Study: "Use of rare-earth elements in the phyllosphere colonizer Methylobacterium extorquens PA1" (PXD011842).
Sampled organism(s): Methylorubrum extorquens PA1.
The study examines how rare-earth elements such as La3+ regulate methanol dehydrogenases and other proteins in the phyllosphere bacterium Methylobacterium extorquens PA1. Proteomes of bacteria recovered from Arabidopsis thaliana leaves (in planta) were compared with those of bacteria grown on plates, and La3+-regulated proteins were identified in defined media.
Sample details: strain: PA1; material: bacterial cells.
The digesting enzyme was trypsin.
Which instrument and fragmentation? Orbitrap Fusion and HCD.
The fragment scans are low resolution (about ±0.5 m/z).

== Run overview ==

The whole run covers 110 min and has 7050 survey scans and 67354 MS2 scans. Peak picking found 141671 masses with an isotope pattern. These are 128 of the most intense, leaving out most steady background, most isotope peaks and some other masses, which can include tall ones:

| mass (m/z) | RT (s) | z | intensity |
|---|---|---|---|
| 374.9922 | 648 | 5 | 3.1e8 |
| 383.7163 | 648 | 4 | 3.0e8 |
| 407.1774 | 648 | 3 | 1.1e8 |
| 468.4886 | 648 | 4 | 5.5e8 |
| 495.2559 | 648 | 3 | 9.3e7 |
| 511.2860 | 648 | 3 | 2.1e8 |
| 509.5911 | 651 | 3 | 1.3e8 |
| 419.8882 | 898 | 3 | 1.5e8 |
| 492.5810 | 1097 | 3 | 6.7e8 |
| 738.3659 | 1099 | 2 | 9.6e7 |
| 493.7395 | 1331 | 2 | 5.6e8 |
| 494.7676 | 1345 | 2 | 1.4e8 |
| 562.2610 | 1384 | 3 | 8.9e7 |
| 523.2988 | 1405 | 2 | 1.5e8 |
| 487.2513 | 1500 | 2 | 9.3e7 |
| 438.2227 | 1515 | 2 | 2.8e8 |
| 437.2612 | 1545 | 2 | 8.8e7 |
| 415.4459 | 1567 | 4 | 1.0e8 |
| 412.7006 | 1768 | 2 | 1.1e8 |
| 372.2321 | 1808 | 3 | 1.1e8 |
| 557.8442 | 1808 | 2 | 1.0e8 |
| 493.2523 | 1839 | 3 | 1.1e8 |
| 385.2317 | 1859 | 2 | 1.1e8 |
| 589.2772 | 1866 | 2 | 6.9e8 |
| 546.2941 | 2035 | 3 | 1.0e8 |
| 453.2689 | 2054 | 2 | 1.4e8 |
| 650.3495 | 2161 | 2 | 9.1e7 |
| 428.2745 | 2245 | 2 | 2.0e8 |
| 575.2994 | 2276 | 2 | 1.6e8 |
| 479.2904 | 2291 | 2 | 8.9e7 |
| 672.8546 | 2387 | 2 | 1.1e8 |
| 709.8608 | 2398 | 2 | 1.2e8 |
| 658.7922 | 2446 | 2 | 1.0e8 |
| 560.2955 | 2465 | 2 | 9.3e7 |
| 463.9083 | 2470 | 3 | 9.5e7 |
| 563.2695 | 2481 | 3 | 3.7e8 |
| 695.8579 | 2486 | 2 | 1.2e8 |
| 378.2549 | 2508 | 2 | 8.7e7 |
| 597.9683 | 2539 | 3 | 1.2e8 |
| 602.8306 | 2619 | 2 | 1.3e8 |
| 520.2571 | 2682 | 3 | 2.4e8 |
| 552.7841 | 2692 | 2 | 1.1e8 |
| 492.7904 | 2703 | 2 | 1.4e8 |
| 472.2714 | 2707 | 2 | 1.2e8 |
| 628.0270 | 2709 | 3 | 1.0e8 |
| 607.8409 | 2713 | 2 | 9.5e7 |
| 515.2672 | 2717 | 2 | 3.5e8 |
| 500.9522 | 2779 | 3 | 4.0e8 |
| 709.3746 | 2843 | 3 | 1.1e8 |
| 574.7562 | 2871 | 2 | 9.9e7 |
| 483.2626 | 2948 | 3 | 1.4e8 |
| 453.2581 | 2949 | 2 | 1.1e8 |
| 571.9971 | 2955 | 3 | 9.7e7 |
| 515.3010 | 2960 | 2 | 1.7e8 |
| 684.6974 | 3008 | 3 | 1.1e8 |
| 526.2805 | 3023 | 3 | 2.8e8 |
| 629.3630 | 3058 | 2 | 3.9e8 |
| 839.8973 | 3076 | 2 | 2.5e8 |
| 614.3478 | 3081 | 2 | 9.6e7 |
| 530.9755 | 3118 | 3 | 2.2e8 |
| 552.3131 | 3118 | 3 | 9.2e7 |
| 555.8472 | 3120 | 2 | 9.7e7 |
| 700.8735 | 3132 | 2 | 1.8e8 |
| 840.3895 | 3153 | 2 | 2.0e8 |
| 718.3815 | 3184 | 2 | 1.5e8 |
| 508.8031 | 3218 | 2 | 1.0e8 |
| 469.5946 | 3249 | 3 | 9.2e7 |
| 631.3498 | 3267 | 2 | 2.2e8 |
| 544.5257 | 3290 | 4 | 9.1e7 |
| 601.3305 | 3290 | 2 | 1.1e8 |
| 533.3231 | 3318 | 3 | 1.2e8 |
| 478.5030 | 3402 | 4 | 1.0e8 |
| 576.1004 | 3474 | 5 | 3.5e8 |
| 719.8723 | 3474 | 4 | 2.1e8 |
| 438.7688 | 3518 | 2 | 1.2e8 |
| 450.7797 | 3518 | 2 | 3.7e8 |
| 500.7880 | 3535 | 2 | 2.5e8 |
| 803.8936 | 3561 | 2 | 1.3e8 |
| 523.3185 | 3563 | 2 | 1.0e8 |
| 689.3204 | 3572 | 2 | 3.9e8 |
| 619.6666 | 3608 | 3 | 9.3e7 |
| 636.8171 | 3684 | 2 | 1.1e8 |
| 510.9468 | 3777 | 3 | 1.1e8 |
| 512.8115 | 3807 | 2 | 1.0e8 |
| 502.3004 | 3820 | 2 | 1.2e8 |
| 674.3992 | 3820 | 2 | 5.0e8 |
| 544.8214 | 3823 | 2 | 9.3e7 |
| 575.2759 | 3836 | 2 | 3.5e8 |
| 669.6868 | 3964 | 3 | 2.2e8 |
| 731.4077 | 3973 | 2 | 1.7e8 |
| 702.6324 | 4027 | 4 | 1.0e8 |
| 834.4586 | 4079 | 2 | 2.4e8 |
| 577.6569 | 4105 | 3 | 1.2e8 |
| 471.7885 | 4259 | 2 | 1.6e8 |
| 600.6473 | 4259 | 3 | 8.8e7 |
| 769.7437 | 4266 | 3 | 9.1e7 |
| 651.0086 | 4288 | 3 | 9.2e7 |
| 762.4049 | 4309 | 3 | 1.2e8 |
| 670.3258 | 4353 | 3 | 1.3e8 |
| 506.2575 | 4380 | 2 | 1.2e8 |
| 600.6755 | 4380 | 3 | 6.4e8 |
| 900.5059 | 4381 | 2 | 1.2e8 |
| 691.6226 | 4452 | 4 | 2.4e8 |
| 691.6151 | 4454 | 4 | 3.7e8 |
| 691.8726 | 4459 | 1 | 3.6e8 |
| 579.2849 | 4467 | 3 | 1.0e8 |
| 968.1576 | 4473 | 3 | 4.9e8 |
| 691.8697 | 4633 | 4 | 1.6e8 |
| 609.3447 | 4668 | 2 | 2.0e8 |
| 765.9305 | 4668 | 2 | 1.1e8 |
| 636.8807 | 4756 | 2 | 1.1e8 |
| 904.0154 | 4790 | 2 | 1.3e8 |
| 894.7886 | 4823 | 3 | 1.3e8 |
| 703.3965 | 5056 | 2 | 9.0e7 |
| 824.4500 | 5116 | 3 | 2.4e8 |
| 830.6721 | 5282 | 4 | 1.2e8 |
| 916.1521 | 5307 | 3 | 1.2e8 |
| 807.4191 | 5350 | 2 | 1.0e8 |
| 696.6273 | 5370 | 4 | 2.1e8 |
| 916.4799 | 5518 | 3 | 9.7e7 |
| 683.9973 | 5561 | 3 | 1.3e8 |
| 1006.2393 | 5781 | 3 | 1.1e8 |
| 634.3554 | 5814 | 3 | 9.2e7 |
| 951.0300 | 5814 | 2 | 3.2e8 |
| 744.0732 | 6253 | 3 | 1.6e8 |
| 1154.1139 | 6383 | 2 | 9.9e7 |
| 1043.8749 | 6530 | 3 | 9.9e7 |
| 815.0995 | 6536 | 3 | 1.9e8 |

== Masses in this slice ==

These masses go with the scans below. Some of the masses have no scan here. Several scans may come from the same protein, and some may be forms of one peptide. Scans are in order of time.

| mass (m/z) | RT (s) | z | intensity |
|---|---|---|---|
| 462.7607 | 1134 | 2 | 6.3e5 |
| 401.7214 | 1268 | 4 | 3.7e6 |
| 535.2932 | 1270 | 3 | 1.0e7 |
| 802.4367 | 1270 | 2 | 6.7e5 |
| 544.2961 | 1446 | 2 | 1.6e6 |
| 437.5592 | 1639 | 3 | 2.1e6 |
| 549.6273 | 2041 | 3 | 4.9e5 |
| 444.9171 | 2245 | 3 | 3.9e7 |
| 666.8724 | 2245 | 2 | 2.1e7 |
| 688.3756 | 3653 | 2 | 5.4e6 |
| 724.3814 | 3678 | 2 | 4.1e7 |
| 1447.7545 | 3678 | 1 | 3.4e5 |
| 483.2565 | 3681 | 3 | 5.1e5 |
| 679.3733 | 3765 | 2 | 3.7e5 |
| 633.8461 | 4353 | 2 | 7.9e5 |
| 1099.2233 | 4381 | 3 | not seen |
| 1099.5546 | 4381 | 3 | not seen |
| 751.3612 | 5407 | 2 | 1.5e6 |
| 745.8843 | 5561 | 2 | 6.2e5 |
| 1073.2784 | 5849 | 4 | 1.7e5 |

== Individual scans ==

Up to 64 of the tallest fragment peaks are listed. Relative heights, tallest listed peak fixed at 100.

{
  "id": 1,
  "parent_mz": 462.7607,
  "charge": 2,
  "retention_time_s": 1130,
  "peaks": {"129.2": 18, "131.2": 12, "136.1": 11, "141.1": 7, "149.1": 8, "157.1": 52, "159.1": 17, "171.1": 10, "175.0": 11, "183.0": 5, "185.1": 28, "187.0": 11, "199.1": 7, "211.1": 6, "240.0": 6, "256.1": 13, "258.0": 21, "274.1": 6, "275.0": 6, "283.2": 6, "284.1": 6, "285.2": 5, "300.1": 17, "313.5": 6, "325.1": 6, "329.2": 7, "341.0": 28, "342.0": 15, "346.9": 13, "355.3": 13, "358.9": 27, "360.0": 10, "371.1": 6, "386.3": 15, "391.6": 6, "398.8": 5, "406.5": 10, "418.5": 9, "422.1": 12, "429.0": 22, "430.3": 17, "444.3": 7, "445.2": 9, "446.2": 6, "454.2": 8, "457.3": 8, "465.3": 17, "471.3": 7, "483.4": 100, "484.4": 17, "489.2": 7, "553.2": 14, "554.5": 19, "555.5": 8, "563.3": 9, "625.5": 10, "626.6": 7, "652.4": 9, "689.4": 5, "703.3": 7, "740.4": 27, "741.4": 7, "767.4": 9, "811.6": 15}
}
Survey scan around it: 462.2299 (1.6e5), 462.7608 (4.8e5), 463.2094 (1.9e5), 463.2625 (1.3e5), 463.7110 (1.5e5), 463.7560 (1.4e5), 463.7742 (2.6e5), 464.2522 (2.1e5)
Match: IADAAPPAAK (99%)
Source protein: Divergent polysaccharide deacetylase family protein (KEC54_12890, A0AAX3WPR1, Methylorubrum extorquens)
Identified fragments:
386.3 → y4
483.4 → y5
554.5 → y6
625.5 → y7
740.4 → y8
811.6 → y9
406.5 → y9++
185.1 → b2
300.1 → b3
129.2 → y1-H2O
283.2 → b3-NH3
689.4 → b8-H2O
157.1 → a2
484.4 → y5 13C
555.5 → y6 13C
741.4 → y8 13C

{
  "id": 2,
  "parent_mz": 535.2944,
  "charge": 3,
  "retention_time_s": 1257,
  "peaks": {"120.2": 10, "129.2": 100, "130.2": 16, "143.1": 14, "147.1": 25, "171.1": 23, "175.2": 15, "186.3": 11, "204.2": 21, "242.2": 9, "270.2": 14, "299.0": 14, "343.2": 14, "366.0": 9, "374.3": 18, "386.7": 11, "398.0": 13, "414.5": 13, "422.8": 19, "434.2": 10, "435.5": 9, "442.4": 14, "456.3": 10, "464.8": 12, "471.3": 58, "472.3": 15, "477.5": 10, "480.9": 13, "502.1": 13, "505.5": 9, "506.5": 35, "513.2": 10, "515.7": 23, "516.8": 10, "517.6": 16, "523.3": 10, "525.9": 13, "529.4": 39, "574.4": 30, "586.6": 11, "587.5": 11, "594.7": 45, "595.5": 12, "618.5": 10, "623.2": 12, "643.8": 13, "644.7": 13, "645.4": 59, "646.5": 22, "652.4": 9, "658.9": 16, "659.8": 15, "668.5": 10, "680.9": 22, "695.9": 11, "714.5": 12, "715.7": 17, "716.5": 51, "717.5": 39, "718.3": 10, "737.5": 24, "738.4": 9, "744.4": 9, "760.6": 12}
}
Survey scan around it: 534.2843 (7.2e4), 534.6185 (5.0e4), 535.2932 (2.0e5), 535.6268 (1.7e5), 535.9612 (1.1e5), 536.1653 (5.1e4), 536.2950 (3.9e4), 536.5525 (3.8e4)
Match: SSLKTGADKAAAEAVGK (99%)
Source protein: Large ribosomal subunit protein uL18 (rplR, A9W4S4, Methylorubrum extorquens)
Identified fragments:
204.2 → y2
374.3 → y4
716.5 → y8
422.8 → y9++
594.7 → y13++
658.9 → y14++
715.7 → y15++
506.5 → y16+++
175.2 → b2
129.2 → y1-H2O
270.2 → b3-H2O
147.1 → y1 or a2
471.3 → b10-H2O++ or y10-H2O++
515.7 → y11++ or b11++
574.4 → y6 or b6
645.4 → y7 or b7
529.4 → precursor-H2O+++

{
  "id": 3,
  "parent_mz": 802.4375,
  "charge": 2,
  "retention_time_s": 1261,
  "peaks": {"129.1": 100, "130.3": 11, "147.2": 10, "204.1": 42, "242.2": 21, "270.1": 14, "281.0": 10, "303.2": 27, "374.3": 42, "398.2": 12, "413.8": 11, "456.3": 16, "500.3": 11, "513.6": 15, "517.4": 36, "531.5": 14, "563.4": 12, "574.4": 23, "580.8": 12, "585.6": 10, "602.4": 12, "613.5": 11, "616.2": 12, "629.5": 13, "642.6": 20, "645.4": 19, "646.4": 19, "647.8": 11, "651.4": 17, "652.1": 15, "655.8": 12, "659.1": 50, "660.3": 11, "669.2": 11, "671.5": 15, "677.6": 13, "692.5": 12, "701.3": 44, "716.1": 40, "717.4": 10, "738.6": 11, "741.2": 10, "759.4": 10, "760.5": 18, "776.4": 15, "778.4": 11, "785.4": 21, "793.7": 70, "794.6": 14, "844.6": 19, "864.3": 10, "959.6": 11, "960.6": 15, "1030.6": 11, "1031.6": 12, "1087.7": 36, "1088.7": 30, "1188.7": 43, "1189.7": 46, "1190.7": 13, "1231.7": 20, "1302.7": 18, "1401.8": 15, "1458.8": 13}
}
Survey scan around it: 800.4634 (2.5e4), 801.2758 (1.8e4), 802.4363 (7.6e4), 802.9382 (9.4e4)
The same neutral mass as scan 2, at another charge and at about the same time. The peaks in common include that scan's y2, y4 and y14++.
Match: SSLKTGADKAAAEAVGK (99%)
Source protein: Large ribosomal subunit protein uL18 (rplR, A9W4S4, Methylorubrum extorquens)
Identified fragments:
204.1 → y2
303.2 → y3
374.3 → y4
844.6 → y9
1087.7 → y12
1188.7 → y13
659.1 → y14++
517.4 → b5
760.5 → b8
651.4 → b14++
129.1 → y1-H2O
270.1 → b3-H2O
398.2 → b4-H2O
500.3 → b5-NH3
147.2 → y1 or a2
574.4 → y6 or b6
645.4 → y7 or b7
959.6 → y10 or b10
1030.6 → y11 or b11
793.7 → precursor-H2O++
1088.7 → y12 13C

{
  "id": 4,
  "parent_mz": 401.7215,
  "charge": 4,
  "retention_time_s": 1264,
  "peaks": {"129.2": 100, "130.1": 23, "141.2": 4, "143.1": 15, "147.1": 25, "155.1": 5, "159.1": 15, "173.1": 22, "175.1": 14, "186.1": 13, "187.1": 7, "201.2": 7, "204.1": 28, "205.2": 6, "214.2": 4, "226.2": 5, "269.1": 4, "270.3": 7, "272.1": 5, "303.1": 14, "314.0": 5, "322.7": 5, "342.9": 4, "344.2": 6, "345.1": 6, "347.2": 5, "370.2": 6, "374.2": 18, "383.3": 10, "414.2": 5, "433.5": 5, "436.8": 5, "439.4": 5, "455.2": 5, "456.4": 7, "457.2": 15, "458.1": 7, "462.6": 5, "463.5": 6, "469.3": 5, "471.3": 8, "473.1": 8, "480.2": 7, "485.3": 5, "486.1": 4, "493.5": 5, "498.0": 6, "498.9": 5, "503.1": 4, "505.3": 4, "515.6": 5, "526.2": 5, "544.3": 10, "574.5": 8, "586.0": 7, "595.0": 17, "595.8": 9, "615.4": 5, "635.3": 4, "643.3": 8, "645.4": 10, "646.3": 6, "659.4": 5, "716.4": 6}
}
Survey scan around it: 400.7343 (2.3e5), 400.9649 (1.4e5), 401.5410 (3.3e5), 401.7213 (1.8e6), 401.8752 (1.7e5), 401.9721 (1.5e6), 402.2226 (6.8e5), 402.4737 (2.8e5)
Same neutral mass as scan 3, in a different charge state and at about the same time. Recurring here: scan 3's y2, y3 and y4.
Match: SSLKTGADKAAAEAVGK (99%)
Source protein: Large ribosomal subunit protein uL18 (rplR, A9W4S4, Methylorubrum extorquens)
Identified fragments:
147.1 → y1
204.1 → y2
303.1 → y3
374.2 → y4
716.4 → y8
544.3 → y12++
595.0 → y13++
175.1 → b2
129.2 → y1-H2O
186.1 → y2-H2O
485.3 → y5-H2O
645.4 → y7 or b7

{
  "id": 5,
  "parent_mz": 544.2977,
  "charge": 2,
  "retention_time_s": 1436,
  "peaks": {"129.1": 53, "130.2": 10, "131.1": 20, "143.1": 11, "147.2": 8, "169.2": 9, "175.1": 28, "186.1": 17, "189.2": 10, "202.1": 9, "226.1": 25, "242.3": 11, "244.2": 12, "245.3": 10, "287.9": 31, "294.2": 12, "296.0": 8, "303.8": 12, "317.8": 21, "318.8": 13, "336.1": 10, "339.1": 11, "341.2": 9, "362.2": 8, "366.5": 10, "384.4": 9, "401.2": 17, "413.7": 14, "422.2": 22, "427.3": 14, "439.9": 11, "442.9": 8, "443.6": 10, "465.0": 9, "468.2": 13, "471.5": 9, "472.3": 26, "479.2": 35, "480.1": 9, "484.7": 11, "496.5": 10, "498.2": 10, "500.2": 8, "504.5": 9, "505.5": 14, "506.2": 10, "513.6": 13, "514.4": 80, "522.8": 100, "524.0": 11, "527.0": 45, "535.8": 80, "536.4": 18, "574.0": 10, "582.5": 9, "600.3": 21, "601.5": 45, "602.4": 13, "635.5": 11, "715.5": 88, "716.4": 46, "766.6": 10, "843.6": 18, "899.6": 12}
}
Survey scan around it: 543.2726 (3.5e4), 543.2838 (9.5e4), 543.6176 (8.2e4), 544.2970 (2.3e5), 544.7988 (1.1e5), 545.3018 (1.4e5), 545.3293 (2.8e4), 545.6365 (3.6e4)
Match: (carb)-SNKNEALLR (80%); or other (20%)
Source protein: Large ribosomal subunit protein uL18 (rplR, A9W4S4, Methylorubrum extorquens), if the peptide is right
Identified fragments:
175.1 → y1
287.9 → y2
401.2 → y3
472.3 → y4
601.5 → y5
715.5 → y6
843.6 → y7
422.2 → y7++
479.2 → y8++
131.1 → b1
535.8 → precursor-H2O++
602.4 → y5 13C
716.4 → y6 13C

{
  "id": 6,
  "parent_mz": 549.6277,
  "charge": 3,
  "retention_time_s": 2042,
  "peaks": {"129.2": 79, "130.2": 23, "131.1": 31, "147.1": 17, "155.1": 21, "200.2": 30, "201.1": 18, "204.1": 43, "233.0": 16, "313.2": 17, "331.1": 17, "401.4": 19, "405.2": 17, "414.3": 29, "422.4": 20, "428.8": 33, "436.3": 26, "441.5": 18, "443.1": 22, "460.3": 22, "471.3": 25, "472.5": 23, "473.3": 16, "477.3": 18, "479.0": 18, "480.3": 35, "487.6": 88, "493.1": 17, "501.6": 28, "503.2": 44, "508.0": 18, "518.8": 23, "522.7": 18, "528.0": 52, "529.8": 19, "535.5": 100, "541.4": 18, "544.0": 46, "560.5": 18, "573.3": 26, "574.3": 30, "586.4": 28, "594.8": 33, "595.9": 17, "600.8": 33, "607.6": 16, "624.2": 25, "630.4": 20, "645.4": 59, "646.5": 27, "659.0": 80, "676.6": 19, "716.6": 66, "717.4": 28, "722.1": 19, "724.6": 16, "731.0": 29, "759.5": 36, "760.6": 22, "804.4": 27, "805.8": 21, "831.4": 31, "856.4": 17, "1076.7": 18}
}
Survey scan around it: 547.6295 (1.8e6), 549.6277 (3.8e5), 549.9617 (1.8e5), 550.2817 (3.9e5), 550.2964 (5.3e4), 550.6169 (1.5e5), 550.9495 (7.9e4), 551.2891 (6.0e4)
Relative to scan 2, this peptide measures about 43.00 Da heavier. Recurring here: that scan's y2, y8, y13++ and y14++.
Match: (carb)-SSLKTGADKAAAEAVGK (90%)
Source protein: Large ribosomal subunit protein uL18 (rplR, A9W4S4, Methylorubrum extorquens)
Identified fragments:
147.1 → y1
204.1 → y2
503.2 → y5
574.3 → y6
645.4 → y7
716.6 → y8
480.3 → y10++
594.8 → y13++
659.0 → y14++
131.1 → b1
331.1 → b3
129.2 → y1-H2O
313.2 → b3-H2O
646.5 → y7 13C

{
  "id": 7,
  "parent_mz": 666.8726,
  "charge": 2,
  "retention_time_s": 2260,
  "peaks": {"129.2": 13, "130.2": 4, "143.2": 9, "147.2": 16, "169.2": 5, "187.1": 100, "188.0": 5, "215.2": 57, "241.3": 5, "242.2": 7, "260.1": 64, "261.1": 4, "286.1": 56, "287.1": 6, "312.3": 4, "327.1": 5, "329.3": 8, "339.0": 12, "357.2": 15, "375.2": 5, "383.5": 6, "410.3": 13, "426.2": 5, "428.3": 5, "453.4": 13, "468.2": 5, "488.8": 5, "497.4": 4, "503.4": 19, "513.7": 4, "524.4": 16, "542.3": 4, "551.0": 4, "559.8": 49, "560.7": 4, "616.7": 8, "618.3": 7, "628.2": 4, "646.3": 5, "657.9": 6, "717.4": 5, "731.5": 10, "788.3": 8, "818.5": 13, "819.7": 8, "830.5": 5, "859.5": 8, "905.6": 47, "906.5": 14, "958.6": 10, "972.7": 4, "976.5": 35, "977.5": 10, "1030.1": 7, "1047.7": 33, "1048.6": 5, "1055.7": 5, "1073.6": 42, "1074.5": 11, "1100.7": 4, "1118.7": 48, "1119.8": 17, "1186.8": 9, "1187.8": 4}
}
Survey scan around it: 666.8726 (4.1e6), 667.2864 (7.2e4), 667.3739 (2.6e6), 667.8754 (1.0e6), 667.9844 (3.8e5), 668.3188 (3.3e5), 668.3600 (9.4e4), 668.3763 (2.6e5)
Match: TLAAASSLDKDLK (99%)
Source protein: Large ribosomal subunit protein uL18 (rplR, A9W4S4, Methylorubrum extorquens)
Identified fragments:
147.2 → y1
260.1 → y2
375.2 → y3
503.4 → y4
618.3 → y5
731.5 → y6
818.5 → y7
905.6 → y8
453.4 → y8++
976.5 → y9
488.8 → y9++
1047.7 → y10
524.4 → y10++
1118.7 → y11
559.8 → y11++
616.7 → y12++
215.2 → b2
286.1 → b3
357.2 → b4
428.3 → b5
830.5 → b9
958.6 → b10
1073.6 → b11
1186.8 → b12
129.2 → y1-H2O
242.2 → y2-H2O
1100.7 → y11-H2O
410.3 → b5-H2O
497.4 → b6-H2O
1055.7 → b11-H2O
187.1 → a2
329.3 → a4
819.7 → y7 13C
906.5 → y8 13C
977.5 → y9 13C
1048.6 → y10 13C
1074.5 → b11 13C
1119.8 → y11 13C
1187.8 → b12 13C

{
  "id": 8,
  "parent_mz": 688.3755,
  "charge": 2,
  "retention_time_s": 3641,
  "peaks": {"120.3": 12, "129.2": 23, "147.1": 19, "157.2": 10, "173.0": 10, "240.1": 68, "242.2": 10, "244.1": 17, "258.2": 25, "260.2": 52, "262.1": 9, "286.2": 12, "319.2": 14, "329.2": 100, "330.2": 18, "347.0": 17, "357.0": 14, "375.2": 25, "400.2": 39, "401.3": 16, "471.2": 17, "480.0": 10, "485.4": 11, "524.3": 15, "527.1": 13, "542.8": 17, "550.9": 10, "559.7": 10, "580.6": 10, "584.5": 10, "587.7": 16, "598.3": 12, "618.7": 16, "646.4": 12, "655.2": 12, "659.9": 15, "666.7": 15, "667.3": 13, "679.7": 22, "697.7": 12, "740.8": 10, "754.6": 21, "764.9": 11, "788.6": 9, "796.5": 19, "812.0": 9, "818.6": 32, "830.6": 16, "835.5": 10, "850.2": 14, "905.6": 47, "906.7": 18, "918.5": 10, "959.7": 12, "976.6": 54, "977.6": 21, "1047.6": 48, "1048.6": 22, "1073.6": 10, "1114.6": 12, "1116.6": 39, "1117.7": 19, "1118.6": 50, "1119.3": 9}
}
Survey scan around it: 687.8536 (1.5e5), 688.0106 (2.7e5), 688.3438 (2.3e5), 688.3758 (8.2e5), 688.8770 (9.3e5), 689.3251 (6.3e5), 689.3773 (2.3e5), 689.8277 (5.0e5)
Against scan 7, this peptide measures about 43.01 Da heavier. The peaks in common include scan 7's y2, y3, y7, y8, y9, y10, y10++ and y11. Moved by the same mass: scan 7's b2 to 258.2, b3 to 329.2, b4 to 400.2, b5 to 471.2, b11 to 1116.6.
Match: (carb)-TLAAASSLDKDLK (90%)
Source protein: Large ribosomal subunit protein uL18 (rplR, A9W4S4, Methylorubrum extorquens)
Identified fragments:
147.1 → y1
260.2 → y2
375.2 → y3
818.6 → y7
905.6 → y8
976.6 → y9
1047.6 → y10
524.3 → y10++
1118.6 → y11
258.2 → b2
329.2 → b3
400.2 → b4
471.2 → b5
1116.6 → b11
129.2 → y1-H2O
242.2 → y2-H2O
485.4 → y4-H2O
240.1 → b2-H2O
906.7 → y8 13C
977.6 → y9 13C
1048.6 → y10 13C
1117.7 → b11 13C

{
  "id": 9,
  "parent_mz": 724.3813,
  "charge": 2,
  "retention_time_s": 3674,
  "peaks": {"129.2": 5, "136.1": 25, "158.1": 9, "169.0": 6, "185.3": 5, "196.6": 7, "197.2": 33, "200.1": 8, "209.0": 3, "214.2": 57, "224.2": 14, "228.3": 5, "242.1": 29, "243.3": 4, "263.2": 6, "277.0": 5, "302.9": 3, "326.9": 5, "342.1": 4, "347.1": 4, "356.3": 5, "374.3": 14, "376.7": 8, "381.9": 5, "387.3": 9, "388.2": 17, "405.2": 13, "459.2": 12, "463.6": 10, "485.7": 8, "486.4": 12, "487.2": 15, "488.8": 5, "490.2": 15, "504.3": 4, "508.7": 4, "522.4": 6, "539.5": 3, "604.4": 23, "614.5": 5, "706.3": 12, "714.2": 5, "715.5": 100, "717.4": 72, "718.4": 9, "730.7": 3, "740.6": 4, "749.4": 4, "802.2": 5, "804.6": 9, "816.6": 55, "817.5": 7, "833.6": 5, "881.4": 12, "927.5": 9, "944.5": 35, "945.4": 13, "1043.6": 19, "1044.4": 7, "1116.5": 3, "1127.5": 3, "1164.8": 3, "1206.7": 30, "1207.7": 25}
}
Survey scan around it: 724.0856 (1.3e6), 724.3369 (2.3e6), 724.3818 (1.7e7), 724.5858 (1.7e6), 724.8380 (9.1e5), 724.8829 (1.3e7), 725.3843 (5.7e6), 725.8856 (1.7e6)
Match: QIYVQVIDDAAGR (99%)
Source protein: Large ribosomal subunit protein uL18 (rplR, A9W4S4, Methylorubrum extorquens)
Identified fragments:
374.3 → y4
717.4 → y7
816.6 → y8
944.5 → y9
1043.6 → y10
522.4 → y10++
1206.7 → y11
242.1 → b2
405.2 → b3
504.3 → b4
158.1 → y1-NH3
356.3 → y4-H2O
927.5 → y9-NH3
224.2 → b2-H2O
387.3 → b3-H2O
388.2 → b3-NH3
486.4 → b4-H2O
487.2 → b4-NH3
614.5 → b5-H2O
1127.5 → b10-H2O
214.2 → a2 or y2-H2O
604.4 → y6 or a5
715.5 → precursor-H2O++
136.1 → imm Y
718.4 → y7 13C
817.5 → y8 13C
945.4 → y9 13C
1044.4 → y10 13C
1207.7 → y11 13C

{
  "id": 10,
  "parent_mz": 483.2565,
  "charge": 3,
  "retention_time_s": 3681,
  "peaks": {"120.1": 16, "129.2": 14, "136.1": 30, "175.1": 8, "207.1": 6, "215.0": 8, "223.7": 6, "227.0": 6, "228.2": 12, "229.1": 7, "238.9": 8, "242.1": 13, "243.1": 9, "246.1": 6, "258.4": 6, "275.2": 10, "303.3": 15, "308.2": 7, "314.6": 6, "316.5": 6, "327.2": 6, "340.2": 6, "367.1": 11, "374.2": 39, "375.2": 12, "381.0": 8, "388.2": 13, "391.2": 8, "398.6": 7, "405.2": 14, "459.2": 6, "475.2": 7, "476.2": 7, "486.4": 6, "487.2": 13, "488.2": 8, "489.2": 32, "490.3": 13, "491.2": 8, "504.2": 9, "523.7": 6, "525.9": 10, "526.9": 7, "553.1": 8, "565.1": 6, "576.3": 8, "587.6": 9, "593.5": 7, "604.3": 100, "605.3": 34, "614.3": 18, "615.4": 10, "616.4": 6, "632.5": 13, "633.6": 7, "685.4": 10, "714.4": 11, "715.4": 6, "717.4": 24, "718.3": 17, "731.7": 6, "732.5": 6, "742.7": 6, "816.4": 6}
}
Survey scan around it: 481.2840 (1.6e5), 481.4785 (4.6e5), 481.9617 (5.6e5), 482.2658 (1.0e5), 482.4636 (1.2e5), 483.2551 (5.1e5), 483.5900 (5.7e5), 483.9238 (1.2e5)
The same neutral mass as scan 9, in a different charge state and at about the same time. The peaks in common include that scan's b2, b3, b4, y4, y7 and y8.
Match: QIYVQVIDDAAGR (99%)
Source protein: Large ribosomal subunit protein uL18 (rplR, A9W4S4, Methylorubrum extorquens)
Identified fragments:
175.1 → y1
303.3 → y3
374.2 → y4
489.2 → y5
604.3 → y6
717.4 → y7
816.4 → y8
242.1 → b2
405.2 → b3
504.2 → b4
632.5 → b5
215.0 → y2-NH3
388.2 → b3-NH3
486.4 → b4-H2O
487.2 → b4-NH3
614.3 → b5-H2O
136.1 → imm Y
375.2 → y4 13C
490.3 → y5 13C
605.3 → y6 13C
633.6 → b5 13C

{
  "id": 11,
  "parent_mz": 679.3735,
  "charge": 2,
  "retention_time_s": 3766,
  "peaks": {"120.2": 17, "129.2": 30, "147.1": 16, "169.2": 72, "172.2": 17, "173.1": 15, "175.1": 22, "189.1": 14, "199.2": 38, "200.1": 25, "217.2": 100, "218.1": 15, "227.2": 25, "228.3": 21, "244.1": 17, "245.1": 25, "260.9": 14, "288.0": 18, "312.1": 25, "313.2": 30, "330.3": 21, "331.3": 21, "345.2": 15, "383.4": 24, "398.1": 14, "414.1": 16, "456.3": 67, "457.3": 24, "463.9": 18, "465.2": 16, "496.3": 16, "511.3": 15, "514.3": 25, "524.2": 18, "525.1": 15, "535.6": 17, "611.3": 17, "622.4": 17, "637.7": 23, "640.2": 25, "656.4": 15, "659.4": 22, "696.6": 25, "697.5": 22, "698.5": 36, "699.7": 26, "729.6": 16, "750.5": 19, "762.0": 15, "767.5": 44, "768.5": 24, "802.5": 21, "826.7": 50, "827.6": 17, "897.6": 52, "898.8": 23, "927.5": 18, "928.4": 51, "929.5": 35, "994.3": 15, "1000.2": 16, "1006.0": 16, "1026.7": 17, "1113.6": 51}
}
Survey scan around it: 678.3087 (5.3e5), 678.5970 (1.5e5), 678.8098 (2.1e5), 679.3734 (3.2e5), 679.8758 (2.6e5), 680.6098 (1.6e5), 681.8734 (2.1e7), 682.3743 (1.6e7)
Match: LMSEAGALEPVLK (99%)
Source protein: Divergent polysaccharide deacetylase family protein (KEC54_12890, A0AAX3WPR1, Methylorubrum extorquens)
Identified fragments:
147.1 → y1
456.3 → y4
698.5 → y6
826.7 → y8
897.6 → y9
1026.7 → y10
1113.6 → y11
245.1 → b2
129.2 → y1-H2O
227.2 → b2-H2O
217.2 → a2
457.3 → y4 13C
827.6 → y8 13C
898.8 → y9 13C

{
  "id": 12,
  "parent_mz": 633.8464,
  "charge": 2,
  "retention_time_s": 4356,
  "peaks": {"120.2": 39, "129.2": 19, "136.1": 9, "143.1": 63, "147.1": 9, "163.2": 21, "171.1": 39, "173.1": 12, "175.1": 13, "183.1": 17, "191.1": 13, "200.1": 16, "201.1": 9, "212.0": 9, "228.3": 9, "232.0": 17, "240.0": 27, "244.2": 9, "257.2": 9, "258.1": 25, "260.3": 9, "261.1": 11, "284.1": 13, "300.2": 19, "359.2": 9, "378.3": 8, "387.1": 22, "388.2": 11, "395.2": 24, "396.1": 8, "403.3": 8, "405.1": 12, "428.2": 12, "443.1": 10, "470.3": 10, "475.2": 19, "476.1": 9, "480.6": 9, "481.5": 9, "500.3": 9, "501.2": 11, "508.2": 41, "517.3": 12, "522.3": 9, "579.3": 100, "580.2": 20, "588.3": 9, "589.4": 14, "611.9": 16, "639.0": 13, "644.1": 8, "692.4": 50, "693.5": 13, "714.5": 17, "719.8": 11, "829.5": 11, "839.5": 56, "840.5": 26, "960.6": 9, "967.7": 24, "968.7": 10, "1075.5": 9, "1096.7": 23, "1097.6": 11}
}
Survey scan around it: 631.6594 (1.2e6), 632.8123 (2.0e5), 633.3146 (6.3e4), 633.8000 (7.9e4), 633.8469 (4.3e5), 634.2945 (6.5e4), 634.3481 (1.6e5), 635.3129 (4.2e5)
Match: AVEQFLALYGR (99%)
Source protein: TetR family transcriptional regulator (BK022_03460, A0A1S1P9C0, Methylorubrum extorquens)
Identified fragments:
175.1 → y1
232.0 → y2
395.2 → y3
508.2 → y4
579.3 → y5
692.4 → y6
839.5 → y7
1096.7 → y9
171.1 → b2
300.2 → b3
428.2 → b4
1075.5 → b10-NH3
143.1 → a2
120.2 → imm F
136.1 → imm Y
396.1 → y3 13C
580.2 → y5 13C
693.5 → y6 13C
840.5 → y7 13C
1097.6 → y9 13C

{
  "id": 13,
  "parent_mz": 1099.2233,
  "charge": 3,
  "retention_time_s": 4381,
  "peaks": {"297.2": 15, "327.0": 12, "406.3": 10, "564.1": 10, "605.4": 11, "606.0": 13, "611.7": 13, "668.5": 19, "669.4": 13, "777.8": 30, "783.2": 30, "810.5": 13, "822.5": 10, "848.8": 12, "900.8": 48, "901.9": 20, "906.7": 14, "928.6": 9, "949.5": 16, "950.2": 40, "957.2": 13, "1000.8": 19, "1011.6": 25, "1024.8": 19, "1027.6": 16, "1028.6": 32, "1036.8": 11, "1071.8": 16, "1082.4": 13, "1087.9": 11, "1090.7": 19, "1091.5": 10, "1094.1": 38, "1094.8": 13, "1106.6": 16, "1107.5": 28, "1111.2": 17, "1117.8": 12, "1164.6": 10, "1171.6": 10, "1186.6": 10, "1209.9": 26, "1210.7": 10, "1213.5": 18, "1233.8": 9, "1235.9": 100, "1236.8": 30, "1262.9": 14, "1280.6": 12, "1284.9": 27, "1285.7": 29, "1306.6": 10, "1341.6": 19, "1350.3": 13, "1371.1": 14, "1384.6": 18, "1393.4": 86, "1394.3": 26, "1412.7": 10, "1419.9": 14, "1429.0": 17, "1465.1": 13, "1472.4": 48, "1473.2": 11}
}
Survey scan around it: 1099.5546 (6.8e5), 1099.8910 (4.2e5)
Match: GPAQSASEVEQASGVSVFRPDGSTAPDAPVIIR (35%); or other (65%)
Source protein: Divergent polysaccharide deacetylase family protein (KEC54_12890, A0AAX3WPR1, Methylorubrum extorquens), if the peptide is right
Identified fragments:
668.5 → y6
949.5 → y18++
1027.6 → y20++
1106.6 → y22++
1284.9 → y25++
1350.3 → b28++
810.5 → b9-NH3
783.2 → y15++ or y7

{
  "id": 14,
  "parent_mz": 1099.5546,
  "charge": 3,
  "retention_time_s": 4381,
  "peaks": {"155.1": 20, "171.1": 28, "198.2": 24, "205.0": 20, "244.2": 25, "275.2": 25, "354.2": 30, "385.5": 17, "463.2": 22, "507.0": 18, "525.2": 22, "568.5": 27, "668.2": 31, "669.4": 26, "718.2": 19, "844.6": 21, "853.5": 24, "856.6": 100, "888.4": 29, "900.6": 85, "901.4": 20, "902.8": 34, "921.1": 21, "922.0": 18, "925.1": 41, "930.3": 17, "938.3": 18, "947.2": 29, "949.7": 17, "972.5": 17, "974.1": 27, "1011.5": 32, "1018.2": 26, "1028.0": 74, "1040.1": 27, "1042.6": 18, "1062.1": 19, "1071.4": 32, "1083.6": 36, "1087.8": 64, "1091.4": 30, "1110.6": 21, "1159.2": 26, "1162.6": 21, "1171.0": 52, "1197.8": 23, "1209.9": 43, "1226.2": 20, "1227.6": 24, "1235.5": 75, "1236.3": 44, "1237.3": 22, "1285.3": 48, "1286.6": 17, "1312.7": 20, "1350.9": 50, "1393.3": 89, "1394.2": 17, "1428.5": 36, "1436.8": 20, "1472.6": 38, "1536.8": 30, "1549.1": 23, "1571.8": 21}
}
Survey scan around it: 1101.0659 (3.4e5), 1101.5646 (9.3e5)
Match: GPAQSASEVEQ(deam)ASGVSVFRPDGSTAPDAPVIIR (30%); or other (70%)
Source protein: Divergent polysaccharide deacetylase family protein (KEC54_12890, A0AAX3WPR1, Methylorubrum extorquens), if the peptide is right
Identified fragments:
668.2 → y6
856.6 → y16++
949.7 → y18++
1028.0 → y20++
1071.4 → y21++
1171.0 → y23++
1235.5 → y24++
1285.3 → y25++
1393.3 → y27++
1428.5 → y28++
1472.6 → y29++
1571.8 → y31++
155.1 → b2
354.2 → b4
1350.9 → b28++
1062.1 → y21-H2O++
938.3 → b10-H2O
198.2 → a3

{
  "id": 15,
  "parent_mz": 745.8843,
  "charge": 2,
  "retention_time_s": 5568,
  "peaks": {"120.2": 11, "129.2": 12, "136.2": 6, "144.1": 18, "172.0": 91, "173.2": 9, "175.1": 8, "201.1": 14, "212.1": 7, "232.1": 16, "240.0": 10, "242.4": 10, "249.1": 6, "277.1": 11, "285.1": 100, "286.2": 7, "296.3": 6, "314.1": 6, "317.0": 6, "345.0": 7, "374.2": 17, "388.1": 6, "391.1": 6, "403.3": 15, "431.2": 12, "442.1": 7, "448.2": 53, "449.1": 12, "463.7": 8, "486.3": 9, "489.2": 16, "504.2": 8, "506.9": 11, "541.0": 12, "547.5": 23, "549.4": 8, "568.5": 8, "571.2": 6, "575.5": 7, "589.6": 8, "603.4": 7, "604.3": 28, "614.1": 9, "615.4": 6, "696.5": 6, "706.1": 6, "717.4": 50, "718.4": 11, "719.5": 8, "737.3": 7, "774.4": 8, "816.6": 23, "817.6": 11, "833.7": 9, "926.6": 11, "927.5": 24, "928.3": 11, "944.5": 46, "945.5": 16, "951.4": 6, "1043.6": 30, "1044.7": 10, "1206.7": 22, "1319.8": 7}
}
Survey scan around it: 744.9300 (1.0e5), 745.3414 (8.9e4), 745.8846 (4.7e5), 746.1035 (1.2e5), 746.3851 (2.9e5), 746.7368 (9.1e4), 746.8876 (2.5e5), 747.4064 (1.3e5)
Against scan 9, the neutral mass is about 43.01 Da heavier. Recurring here: scan 9's y4, y7, y8, y9, y10 and y11. Shifted by that mass: scan 9's b2 to 285.1, b3 to 448.2, b4 to 547.5.
Match: (carb)-QIYVQVIDDAAGR (90%)
Source protein: Large ribosomal subunit protein uL18 (rplR, A9W4S4, Methylorubrum extorquens)
Identified fragments:
175.1 → y1
232.1 → y2
374.2 → y4
489.2 → y5
604.3 → y6
717.4 → y7
816.6 → y8
944.5 → y9
1043.6 → y10
1206.7 → y11
1319.8 → y12
172.0 → b1
285.1 → b2
448.2 → b3
547.5 → b4
774.4 → b6
927.5 → y9-NH3
431.2 → b3-NH3
144.1 → a1
136.2 → imm Y
449.1 → b3 13C
718.4 → y7 13C
817.6 → y8 13C
945.5 → y9 13C
1044.7 → y10 13C

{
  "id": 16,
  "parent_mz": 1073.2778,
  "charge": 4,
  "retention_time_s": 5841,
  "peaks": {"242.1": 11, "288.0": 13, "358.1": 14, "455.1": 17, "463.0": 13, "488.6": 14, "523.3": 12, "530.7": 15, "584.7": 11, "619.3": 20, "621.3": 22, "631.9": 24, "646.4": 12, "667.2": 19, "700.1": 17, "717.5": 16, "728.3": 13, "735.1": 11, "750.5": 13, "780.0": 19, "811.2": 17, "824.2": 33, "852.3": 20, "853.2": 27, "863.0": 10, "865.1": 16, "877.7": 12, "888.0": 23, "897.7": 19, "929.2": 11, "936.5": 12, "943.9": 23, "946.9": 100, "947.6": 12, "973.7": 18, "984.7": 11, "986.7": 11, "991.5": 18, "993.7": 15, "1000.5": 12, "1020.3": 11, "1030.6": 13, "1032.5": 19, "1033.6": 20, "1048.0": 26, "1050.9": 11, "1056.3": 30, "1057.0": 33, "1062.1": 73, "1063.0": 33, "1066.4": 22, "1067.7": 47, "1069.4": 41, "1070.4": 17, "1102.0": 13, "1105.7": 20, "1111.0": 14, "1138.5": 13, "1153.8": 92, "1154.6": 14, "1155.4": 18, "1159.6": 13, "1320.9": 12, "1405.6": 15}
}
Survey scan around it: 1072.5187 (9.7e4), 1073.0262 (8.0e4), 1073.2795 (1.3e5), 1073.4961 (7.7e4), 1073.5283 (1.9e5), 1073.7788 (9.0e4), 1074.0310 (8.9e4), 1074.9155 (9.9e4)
Match: EAGHEILLQLPMEPFDYPDSDPGPQTLLASARPGENLDR via the M+1 peak (65%); or other (35%)
Source protein: Divergent polysaccharide deacetylase family protein (KEC54_12890, A0AAX3WPR1, Methylorubrum extorquens), if the peptide is right
Identified fragments:
646.4 → y5
946.9 → y18++
1048.0 → y20++
1153.8 → y22++
824.2 → y23+++
986.7 → y27+++
750.5 → b7
991.5 → b9
667.2 → b12++
780.0 → b14++
619.3 → b6-H2O

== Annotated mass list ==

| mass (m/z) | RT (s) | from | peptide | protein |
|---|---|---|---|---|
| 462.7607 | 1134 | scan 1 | IADAAPPAAK | Divergent polysaccharide deacetylase family protein (A0AAX3WPR1) |
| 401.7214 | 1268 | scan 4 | SSLKTGADKAAAEAVGK | rplR |
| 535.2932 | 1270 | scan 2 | SSLKTGADKAAAEAVGK | rplR |
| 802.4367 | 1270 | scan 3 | SSLKTGADKAAAEAVGK | rplR |
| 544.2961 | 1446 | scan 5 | (carb)-SNKNEALLR (uncertain) | rplR, if the peptide is right |
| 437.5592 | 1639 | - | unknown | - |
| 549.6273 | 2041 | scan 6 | (carb)-SSLKTGADKAAAEAVGK | rplR |
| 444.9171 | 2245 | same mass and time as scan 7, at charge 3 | TLAAASSLDKDLK | rplR |
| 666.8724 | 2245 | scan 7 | TLAAASSLDKDLK | rplR |
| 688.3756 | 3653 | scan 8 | (carb)-TLAAASSLDKDLK | rplR |
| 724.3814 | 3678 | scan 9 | QIYVQVIDDAAGR | rplR |
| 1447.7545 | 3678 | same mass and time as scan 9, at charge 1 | QIYVQVIDDAAGR | rplR |
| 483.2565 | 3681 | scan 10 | QIYVQVIDDAAGR | rplR |
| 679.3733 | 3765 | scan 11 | LMSEAGALEPVLK | Divergent polysaccharide deacetylase family protein (A0AAX3WPR1) |
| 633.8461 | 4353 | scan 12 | AVEQFLALYGR | TetR family transcriptional regulator (A0A1S1P9C0) |
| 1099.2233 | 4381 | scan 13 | GPAQSASEVEQASGVSVFRPDGSTAPDAPVIIR (only a guess) | Divergent polysaccharide deacetylase family protein (A0AAX3WPR1), if the peptide is right |
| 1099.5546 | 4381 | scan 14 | GPAQSASEVEQ(deam)ASGVSVFRPDGSTAPDAPVIIR (only a guess) | Divergent polysaccharide deacetylase family protein (A0AAX3WPR1), if the peptide is right |
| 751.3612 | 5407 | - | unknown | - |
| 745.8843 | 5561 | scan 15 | (carb)-QIYVQVIDDAAGR | rplR |
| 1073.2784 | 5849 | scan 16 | EAGHEILLQLPMEPFDYPDSDPGPQTLLASARPGENLDR via the M+1 peak (uncertain) | Divergent polysaccharide deacetylase family protein (A0AAX3WPR1), if the peptide is right |

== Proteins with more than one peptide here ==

- Scans 1 and 11: 2 peptides of Divergent polysaccharide deacetylase family protein (KEC54_12890, A0AAX3WPR1, Methylorubrum extorquens). These scans cover residues 85-94 and 284-296 of its 409 residues. Scans 13, 14 and 16 may belong here too.
- Scans 2, 3, 4, 6, 7, 8, 9, 10 and 15: 3 peptides of Large ribosomal subunit protein uL18 (rplR, A9W4S4, Methylorubrum extorquens). These scans cover residues 37-79 of its 120 residues. Scan 5 may belong here too.